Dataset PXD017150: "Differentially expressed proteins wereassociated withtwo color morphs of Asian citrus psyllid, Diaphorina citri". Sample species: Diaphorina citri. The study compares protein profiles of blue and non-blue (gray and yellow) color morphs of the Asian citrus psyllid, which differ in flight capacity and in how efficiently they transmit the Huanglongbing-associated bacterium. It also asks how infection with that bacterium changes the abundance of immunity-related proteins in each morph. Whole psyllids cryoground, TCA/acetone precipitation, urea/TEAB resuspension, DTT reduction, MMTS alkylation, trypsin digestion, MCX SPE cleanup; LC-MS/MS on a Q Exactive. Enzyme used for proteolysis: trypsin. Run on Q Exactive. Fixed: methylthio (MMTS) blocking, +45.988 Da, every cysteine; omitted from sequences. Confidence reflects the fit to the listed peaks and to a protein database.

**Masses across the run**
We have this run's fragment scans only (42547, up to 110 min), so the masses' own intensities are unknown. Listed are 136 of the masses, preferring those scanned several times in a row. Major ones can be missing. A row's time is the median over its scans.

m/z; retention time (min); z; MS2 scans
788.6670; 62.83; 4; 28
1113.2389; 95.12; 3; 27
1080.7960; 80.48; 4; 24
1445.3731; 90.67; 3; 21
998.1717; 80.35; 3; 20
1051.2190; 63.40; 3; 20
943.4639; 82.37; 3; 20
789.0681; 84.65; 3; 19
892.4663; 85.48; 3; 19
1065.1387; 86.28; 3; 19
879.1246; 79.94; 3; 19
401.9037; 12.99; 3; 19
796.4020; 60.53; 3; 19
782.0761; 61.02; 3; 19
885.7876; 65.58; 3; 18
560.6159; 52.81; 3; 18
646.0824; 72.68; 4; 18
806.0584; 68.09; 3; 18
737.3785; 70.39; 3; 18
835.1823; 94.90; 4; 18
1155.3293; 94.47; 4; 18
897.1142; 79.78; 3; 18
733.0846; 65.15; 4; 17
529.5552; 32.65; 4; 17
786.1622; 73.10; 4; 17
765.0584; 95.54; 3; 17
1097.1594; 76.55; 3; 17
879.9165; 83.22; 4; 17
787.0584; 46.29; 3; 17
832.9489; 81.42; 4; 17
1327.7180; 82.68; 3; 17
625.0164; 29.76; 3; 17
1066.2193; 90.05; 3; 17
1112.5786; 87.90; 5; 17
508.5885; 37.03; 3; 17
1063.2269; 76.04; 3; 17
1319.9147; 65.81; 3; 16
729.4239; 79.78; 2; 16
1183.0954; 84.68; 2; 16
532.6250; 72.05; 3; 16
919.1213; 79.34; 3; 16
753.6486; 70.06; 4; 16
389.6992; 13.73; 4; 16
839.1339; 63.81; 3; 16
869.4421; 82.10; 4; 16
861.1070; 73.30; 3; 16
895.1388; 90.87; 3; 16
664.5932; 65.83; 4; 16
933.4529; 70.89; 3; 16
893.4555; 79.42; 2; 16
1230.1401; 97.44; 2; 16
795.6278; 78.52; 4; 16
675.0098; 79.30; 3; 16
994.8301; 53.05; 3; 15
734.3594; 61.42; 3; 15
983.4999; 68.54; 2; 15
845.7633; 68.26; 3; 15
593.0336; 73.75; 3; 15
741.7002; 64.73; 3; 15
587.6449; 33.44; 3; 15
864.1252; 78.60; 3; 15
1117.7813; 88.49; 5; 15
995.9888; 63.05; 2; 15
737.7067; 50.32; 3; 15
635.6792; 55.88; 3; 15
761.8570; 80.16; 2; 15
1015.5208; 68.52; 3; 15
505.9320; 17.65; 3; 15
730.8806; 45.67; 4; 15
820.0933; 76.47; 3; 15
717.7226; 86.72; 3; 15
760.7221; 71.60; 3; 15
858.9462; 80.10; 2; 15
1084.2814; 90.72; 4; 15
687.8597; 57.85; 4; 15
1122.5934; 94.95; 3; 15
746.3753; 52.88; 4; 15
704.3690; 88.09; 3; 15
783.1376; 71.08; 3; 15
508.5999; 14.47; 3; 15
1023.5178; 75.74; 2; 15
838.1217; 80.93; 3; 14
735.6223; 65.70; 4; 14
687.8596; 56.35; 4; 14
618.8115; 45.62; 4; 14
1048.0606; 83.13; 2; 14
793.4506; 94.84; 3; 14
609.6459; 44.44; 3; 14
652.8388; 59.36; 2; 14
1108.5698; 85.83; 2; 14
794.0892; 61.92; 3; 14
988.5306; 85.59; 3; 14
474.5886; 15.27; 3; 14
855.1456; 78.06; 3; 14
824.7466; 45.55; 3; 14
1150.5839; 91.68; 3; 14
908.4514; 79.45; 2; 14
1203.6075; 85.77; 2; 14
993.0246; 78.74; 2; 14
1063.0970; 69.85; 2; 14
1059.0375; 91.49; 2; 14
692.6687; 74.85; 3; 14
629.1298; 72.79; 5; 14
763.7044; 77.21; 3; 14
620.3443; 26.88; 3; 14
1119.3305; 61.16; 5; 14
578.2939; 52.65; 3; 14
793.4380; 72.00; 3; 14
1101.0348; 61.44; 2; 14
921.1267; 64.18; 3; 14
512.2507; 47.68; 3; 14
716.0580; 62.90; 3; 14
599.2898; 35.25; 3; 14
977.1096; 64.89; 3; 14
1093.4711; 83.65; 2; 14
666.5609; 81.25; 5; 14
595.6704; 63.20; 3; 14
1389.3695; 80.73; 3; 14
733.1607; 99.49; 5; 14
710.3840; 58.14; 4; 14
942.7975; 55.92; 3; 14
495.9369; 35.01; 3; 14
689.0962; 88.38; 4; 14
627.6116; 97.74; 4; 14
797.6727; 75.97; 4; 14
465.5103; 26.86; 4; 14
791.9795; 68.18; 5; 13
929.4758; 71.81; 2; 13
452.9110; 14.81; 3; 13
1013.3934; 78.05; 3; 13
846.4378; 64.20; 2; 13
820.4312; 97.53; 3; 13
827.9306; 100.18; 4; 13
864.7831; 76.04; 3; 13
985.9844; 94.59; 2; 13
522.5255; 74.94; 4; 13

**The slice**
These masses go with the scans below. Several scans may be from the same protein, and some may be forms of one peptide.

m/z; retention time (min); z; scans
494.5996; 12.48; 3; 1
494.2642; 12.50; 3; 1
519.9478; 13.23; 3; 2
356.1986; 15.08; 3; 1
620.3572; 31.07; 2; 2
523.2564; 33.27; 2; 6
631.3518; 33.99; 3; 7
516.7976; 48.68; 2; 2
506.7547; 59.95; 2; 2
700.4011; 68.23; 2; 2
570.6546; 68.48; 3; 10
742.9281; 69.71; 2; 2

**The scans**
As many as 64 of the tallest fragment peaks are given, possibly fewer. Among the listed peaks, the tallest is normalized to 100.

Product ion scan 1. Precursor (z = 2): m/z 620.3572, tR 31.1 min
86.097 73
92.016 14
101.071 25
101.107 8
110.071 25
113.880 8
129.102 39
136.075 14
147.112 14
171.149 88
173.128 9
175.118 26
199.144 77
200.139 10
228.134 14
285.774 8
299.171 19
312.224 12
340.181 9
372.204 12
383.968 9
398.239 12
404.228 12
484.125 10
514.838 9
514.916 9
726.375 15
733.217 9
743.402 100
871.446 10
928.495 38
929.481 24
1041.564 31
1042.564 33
Proposed peptide: VVLGQPLEQTR (secure, 99%)
Source protein: Triokinase/FMN cyclase (LOC103512699, A0A1S3D8D4)
Peak labels:
86.10,immonium L/I
101.07,immonium Q
171.15,a2
175.12,y1
199.14,b2
299.17,int(LGQ)
312.22,b3
372.20,y6++
398.24,int(VLGQ)
404.23,y3
726.38,y6-NH3
743.40,y6
871.45,y7
928.50,y8
1041.56,y9
1042.56,y9 M+1

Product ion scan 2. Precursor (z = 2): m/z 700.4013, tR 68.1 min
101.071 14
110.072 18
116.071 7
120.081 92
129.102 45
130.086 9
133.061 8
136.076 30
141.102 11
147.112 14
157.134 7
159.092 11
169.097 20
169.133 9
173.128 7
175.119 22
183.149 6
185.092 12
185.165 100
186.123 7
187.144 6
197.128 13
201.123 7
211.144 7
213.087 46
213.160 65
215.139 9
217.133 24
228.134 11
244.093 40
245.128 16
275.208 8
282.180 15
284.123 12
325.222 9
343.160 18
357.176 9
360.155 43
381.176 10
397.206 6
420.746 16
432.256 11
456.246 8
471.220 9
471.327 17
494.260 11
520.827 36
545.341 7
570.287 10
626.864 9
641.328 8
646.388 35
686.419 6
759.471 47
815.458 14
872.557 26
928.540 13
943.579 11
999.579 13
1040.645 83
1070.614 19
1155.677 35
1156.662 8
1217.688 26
Proposed peptide: FPDPALLTISGLR (secure, 99%)
Source protein: Beta-galactosidase (LOC103519608, A0A1S3DJB5)
Peak labels:
120.08,immonium F
175.12,y1
217.13,a2
245.13,b2
282.18,int(PAL)
284.12,int(DPA)
360.16,b3
381.18,int(PDPA)
397.21,int(DPAL)
432.26,y4
494.26,int(PDPAL)
520.83,y10++
545.34,y5
626.86,y12++
641.33,b6
646.39,y6
759.47,y7
872.56,y8
1040.65,y10
1155.68,y11
Probably co-isolated: VLVDQLNVFAALENTPVKK (3+), giving y1 147.11, b2 213.16, y2 275.21, y4 471.33, y6 686.42, y7 815.46, y8 928.54, y9 999.58, y10 1070.61, y11 1217.69

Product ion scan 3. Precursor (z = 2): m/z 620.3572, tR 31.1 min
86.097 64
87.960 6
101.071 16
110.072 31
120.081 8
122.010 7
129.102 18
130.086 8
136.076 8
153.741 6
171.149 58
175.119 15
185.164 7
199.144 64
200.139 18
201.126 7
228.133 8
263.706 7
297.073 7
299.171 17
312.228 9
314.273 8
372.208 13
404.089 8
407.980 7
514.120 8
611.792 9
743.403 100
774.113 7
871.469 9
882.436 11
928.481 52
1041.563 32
Same precursor as scan 1 and at about the same time. Recurring here: scan 1's b2, b3, y1, y6, y6++, y8 and y9.
Proposed peptide: VVLGQPLEQTR (secure, 99%)
Source protein: Triokinase/FMN cyclase (LOC103512699, A0A1S3D8D4)
Peak labels:
86.10,immonium L/I
101.07,immonium Q
171.15,a2
175.12,y1
199.14,b2
299.17,int(LGQ)
312.23,b3
372.21,y6++
743.40,y6
871.47,y7
928.48,y8
1041.56,y9

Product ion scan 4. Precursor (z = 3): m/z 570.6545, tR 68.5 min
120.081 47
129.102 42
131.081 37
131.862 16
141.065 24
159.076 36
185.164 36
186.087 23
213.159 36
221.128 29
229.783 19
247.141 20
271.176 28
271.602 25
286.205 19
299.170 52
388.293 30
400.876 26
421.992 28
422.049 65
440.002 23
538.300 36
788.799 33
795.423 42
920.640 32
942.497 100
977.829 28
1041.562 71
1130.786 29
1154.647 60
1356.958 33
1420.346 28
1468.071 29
Proposed peptide: unassigned

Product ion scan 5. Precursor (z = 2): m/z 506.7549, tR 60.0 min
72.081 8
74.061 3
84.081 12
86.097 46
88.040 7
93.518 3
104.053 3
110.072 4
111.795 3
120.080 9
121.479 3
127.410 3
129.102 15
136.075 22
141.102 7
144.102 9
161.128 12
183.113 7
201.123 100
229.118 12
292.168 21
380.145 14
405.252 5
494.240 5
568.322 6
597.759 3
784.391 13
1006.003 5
Proposed peptide: no confident match

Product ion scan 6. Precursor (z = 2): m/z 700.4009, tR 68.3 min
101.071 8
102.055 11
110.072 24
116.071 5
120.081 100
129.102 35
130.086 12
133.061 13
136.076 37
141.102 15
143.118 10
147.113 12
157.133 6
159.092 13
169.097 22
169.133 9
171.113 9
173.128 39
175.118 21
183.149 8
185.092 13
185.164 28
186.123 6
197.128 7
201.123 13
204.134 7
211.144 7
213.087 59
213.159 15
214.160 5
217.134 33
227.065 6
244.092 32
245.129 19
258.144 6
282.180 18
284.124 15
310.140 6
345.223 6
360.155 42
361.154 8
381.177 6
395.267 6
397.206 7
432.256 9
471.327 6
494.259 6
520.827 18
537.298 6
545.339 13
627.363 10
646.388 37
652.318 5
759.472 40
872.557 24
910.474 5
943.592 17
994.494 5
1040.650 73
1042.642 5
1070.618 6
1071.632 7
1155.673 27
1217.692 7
The same precursor as scan 2 and at about the same time. Shared peaks include scan 2's y4, y5, y6, y7, y8, y10, y10++ and y11.
Proposed peptide: FPDPALLTISGLR (secure, 99%)
Source protein: Beta-galactosidase (LOC103519608, A0A1S3DJB5)
Peak labels:
120.08,immonium F
141.10,int(PA-CO)
143.12,int(GL-CO)
169.10,int(PA)
171.11,int(GL)
173.13,int(IS-CO)
175.12,y1
185.09,int(PD-CO)
201.12,int(IS)
213.09,int(PD)
217.13,a2
245.13,b2
258.14,int(ISG)
282.18,int(PAL)
284.12,int(DPA)
310.14,int(PDP)
345.22,y3
360.16,b3
381.18,int(PDPA)
395.27,int(PALL)
397.21,int(DPAL)
432.26,y4
494.26,int(PDPAL)
520.83,y10++
545.34,y5
646.39,y6
759.47,y7
872.56,y8
943.59,y9
1040.65,y10
1155.67,y11

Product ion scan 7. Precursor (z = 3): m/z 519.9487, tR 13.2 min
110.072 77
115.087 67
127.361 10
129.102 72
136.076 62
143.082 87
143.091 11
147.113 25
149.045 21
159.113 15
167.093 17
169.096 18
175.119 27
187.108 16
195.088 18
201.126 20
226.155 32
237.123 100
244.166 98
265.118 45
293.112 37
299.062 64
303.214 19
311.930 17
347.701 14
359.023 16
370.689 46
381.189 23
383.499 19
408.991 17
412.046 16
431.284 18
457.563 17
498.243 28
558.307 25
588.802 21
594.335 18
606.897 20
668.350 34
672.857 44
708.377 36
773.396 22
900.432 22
Proposed peptide: AAAGTAGSGDKVVSAAPK (probable, 90%)
Source protein: Zinc finger RNA-binding protein (LOC103516226, A0A3Q0JC22)
Peak labels:
115.09,a2
129.10,y1-H2O
143.08,b2
147.11,y1
226.16,y2-H2O
244.17,y2
558.31,y12++
672.86,y15++
708.38,y16++

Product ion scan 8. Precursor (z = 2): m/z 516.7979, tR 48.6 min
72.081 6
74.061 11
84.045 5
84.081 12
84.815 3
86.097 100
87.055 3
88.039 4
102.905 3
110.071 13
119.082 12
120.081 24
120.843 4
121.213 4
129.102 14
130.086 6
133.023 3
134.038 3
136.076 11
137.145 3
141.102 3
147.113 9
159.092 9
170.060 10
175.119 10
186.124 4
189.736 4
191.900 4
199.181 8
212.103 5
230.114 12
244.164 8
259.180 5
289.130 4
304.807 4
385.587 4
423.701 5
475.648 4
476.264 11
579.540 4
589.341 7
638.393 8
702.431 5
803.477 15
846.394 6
Proposed peptide: TQTLLGLMR (secure, 99%)
Source protein: microsomal epoxide hydrolase (LOC103512380, A0A1S4EFE4)
Peak labels:
74.06,a1
84.05,immonium Q-NH3
86.10,immonium L/I
175.12,y1
212.10,b2-H2O
230.11,b2
289.13,y2-NH3
476.26,y4
589.34,y5
702.43,y6
803.48,y7

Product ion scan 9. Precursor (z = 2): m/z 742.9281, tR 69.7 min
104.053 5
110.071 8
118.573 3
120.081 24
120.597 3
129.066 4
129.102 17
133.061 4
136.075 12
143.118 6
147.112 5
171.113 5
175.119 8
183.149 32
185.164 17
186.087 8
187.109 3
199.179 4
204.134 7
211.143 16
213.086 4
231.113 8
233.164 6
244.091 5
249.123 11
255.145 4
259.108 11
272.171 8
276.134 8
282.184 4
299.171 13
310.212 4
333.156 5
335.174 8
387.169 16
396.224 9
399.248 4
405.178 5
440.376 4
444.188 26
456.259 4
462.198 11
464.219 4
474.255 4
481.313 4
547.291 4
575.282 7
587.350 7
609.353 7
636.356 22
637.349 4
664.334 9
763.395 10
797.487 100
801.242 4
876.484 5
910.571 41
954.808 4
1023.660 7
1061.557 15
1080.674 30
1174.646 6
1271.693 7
Proposed peptide: EFQGIIPLLTTPR (secure, 99%)
Source protein: microsomal epoxide hydrolase (LOC103512380, A0A1S4EFE4)
Peak labels:
120.08,immonium F
143.12,int(GI-CO)
171.11,int(GI)
175.12,y1
183.15,int(IP-CO)
186.09,int(QG)
211.14,int(IP)
249.12,a2
255.15,y2-NH3
259.11,b2-H2O
272.17,y2
276.13,int(FQ)
299.17,int(QGI)
333.16,int(FQG)
387.17,b3-H2O
399.25,y7++
405.18,b3
444.19,b4-H2O
456.26,y4-H2O
462.20,b4
547.29,a5
575.28,b5
587.35,y5
797.49,y7
910.57,y8
1023.66,y9
1080.67,y10
Probably co-isolated: LVPLGQLVSLEMGK (2+), giving y1 147.11, y2 204.13, b3 310.21, y3 335.17, y4 464.22, y6 664.33, y8 876.48, y11 1174.65, y12 1271.69

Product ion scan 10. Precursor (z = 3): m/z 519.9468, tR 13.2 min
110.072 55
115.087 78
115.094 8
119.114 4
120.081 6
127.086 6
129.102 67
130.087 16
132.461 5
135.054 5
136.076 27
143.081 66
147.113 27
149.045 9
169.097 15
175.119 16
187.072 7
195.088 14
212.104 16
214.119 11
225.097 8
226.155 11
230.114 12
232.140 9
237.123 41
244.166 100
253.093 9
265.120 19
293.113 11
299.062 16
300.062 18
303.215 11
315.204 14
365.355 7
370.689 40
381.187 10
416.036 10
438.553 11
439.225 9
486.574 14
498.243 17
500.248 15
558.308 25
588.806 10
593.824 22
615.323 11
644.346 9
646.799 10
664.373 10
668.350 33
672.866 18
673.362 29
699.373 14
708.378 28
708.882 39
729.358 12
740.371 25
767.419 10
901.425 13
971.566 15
The same precursor as scan 7 and at about the same time. Recurring here: scan 7's b2, y1, y2, y12++, y15++ and y16++.
Proposed peptide: AAAGTAGSGDKVVSAAPK (secure, 99%)
Source protein: Zinc finger RNA-binding protein (LOC103516226, A0A3Q0JC22)
Peak labels:
115.09,a2
129.10,y1-H2O
130.09,y1-NH3
143.08,b2
147.11,y1
212.10,int(AGT-H2O)
214.12,b3
226.16,y2-H2O
230.11,int(AGT)
244.17,y2
315.20,y3
500.25,b7
558.31,y12++
593.82,y13++
644.35,y14++
672.87,y15++
673.36,y15++ M+1
699.37,y16-H2O++
708.38,y16++
708.88,y16++ M+1

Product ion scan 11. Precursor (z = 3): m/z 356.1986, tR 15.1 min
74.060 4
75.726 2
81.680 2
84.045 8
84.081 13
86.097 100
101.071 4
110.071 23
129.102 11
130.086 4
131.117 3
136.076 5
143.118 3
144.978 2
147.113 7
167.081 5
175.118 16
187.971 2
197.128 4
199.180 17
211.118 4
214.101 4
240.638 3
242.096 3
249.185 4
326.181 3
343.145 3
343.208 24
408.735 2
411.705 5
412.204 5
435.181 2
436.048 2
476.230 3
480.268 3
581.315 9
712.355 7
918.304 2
Proposed peptide: LIQMTHPAR (probable, 85%)
Source protein: microsomal epoxide hydrolase (LOC103512380, A0A1S4EFE4)
Peak labels:
74.06,immonium T
84.05,immonium Q-NH3
86.10,immonium L/I
101.07,immonium Q
110.07,immonium H
175.12,y1
199.18,a2
240.64,y4++
326.18,y3-NH3
343.21,y3
411.71,y7-H2O++
412.20,y7-H2O++ M+1
480.27,y4
581.32,y5
712.36,y6

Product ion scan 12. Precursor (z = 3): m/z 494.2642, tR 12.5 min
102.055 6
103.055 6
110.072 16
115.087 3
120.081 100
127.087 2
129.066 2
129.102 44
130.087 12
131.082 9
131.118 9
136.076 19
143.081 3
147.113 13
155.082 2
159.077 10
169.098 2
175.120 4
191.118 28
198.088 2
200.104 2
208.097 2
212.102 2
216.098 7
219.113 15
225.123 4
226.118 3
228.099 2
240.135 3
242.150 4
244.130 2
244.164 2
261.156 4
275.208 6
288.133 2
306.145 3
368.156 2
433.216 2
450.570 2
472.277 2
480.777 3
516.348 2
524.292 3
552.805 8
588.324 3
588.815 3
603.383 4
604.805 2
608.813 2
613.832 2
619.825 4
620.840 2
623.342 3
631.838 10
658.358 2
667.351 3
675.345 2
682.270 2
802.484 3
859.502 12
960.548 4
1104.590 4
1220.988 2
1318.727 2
Proposed peptide: FASAGSTGAQSQIKK (secure, 99%)
Source protein: Zinc finger RNA-binding protein (LOC103516226, A0A3Q0JC22)
Peak labels:
120.08,immonium F
129.07,int(AG)
129.10,y1-H2O
130.09,y1-NH3
131.08,int(AS-CO)
147.11,y1
159.08,int(AS)
191.12,a2
198.09,int(QS-H2O)
200.10,int(AQ)
216.10,int(QS)
219.11,b2
242.15,int(QI)
275.21,y2
288.13,b3-H2O
306.15,b3
480.78,y9++
516.35,y4
524.29,y10++
552.81,y11++
588.32,y12++
603.38,y5
631.84,y13++
658.36,y14-H2O++
667.35,y14++
802.48,y7
859.50,y8
960.55,y9

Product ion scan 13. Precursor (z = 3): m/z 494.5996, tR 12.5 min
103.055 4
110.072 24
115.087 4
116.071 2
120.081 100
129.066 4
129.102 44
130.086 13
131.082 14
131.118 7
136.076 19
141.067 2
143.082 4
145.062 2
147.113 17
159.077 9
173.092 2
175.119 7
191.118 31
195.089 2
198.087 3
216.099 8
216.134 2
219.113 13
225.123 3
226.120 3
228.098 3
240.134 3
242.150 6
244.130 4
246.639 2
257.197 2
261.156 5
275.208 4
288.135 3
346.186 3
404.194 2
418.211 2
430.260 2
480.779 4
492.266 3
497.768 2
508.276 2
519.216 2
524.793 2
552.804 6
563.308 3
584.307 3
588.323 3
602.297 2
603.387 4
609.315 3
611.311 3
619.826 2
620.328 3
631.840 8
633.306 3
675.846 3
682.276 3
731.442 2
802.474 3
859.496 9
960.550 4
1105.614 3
Proposed peptide: FASAGSTGAQSQIKK selected as M+1 (secure, 99%)
Source protein: Zinc finger RNA-binding protein (LOC103516226, A0A3Q0JC22)
Peak labels:
120.08,immonium F
129.07,int(AG)
129.10,y1-H2O
130.09,y1-NH3
131.08,int(AS-CO)
141.07,int(AS-H2O)
145.06,int(GS)
147.11,y1
159.08,int(AS)
191.12,a2
198.09,int(QS-H2O)
216.10,int(QS)
219.11,b2
242.15,int(QI)
257.20,y2-H2O
275.21,y2
288.14,b3-H2O
480.78,y9++
552.80,y11++
588.32,y12++
603.39,y5
631.84,y13++
731.44,y6
802.47,y7
859.50,y8
960.55,y9

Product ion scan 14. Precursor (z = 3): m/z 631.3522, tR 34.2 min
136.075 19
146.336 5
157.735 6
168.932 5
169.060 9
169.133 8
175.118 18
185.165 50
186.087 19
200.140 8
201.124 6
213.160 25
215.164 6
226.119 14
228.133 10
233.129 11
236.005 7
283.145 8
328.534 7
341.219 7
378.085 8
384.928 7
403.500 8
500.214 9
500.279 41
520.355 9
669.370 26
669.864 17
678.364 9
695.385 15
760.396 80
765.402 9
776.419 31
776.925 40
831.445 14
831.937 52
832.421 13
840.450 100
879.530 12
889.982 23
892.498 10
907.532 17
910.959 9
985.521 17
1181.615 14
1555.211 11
Proposed peptide: no reliable match

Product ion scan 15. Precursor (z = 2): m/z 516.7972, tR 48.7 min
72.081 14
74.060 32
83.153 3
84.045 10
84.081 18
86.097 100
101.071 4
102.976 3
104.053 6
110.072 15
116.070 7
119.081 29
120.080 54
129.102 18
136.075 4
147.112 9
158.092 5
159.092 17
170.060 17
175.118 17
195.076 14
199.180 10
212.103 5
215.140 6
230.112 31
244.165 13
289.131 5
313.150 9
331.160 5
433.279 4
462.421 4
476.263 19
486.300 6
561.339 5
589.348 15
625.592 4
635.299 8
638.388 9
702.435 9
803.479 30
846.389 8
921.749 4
Same precursor as scan 8 and at about the same time. Recurring here: that scan's b2, y1, y4, y5, y6 and y7.
Proposed peptide: TQTLLGLMR (secure, 99%)
Source protein: microsomal epoxide hydrolase (LOC103512380, A0A1S4EFE4)
Peak labels:
74.06,a1
84.05,immonium Q-NH3
86.10,immonium L/I
101.07,immonium Q
104.05,immonium M
158.09,y1-NH3
175.12,y1
212.10,b2-H2O
215.14,int(TL)
230.11,b2
289.13,y2-NH3
313.15,b3-H2O
331.16,b3
476.26,y4
589.35,y5
702.44,y6
803.48,y7

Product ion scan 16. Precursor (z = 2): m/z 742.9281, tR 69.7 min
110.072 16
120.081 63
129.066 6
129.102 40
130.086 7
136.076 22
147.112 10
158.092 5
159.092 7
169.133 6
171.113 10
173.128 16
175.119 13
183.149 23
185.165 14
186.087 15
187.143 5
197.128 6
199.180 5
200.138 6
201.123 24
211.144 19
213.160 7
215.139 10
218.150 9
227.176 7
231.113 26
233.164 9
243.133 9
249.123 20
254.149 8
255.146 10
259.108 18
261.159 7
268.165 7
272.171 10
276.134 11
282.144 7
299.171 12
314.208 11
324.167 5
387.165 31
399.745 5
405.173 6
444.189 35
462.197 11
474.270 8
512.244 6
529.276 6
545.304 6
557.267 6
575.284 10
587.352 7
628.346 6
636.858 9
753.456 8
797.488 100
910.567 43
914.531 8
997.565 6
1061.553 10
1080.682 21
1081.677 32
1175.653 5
The same precursor as scan 9 and at about the same time. Recurring here: scan 9's b4, b5, y1, y2, y5, y7, y8 and y10.
Proposed peptide: EFQGIIPLLTTPR (secure, 99%)
Source protein: microsomal epoxide hydrolase (LOC103512380, A0A1S4EFE4)
Peak labels:
120.08,immonium F
158.09,y1-NH3
171.11,int(GI)
175.12,y1
183.15,int(IP-CO)
186.09,int(QG)
187.14,int(LT-CO)
197.13,int(LT-H2O)
199.18,int(II-CO)
211.14,int(IP)
215.14,int(LT)
227.18,int(II)
249.12,a2
255.15,y2-NH3
259.11,b2-H2O
272.17,y2
276.13,int(FQ)
299.17,int(QGI)
387.17,b3-H2O
405.17,b3
444.19,b4-H2O
462.20,b4
474.27,y4
557.27,b5-H2O
575.28,b5
587.35,y5
797.49,y7
910.57,y8
1080.68,y10

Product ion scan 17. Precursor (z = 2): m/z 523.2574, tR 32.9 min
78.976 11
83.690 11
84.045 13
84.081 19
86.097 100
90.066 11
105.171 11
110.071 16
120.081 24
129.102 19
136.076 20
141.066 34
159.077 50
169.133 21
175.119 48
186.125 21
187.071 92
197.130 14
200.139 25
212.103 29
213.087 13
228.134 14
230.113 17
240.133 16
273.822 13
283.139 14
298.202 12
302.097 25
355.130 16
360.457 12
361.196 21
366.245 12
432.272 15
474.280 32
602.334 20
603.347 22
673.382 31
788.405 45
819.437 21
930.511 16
Proposed peptide: QENEALWR (uncertain, 60%)
Source protein: Heat shock factor protein-like (LOC103518215, A0A3Q0JGS3), if the peptide is right
Peak labels:
84.05,immonium E-H2O
86.10,immonium L/I
175.12,y1
230.11,a2
355.13,b3-NH3
361.20,y2
474.28,y3
788.41,y6

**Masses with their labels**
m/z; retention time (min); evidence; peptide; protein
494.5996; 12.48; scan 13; FASAGSTGAQSQIKK selected as M+1; Zinc finger RNA-binding protein (A0A3Q0JC22)
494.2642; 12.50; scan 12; FASAGSTGAQSQIKK; Zinc finger RNA-binding protein (A0A3Q0JC22)
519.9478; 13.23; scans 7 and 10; AAAGTAGSGDKVVSAAPK; Zinc finger RNA-binding protein (A0A3Q0JC22)
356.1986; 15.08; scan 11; LIQMTHPAR; microsomal epoxide hydrolase (A0A1S4EFE4)
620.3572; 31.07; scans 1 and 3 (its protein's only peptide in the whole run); VVLGQPLEQTR; Triokinase/FMN cyclase (A0A1S3D8D4) (rests on one peptide)
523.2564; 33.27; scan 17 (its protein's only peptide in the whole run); QENEALWR (uncertain); Heat shock factor protein-like (A0A3Q0JGS3), if the peptide is right (rests on one peptide)
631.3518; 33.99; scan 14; no label; -
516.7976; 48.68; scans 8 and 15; TQTLLGLMR; microsomal epoxide hydrolase (A0A1S4EFE4)
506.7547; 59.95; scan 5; no label; -
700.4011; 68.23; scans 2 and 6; FPDPALLTISGLR; Beta-galactosidase (A0A1S3DJB5)
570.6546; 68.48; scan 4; no label; -
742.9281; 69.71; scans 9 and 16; EFQGIIPLLTTPR; microsomal epoxide hydrolase (A0A1S4EFE4)

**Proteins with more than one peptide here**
- Scans 7, 10, 12 and 13: 2 peptides of Zinc finger RNA-binding protein (LOC103516226, A0A3Q0JC22). These scans cover residues 195-209 and 473-490 of its 1156 residues.
- Scans 8, 9, 11, 15 and 16: 3 peptides of microsomal epoxide hydrolase (LOC103512380, A0A1S4EFE4). These scans cover residues 157-169, 381-389 and 420-428 of its 486 residues.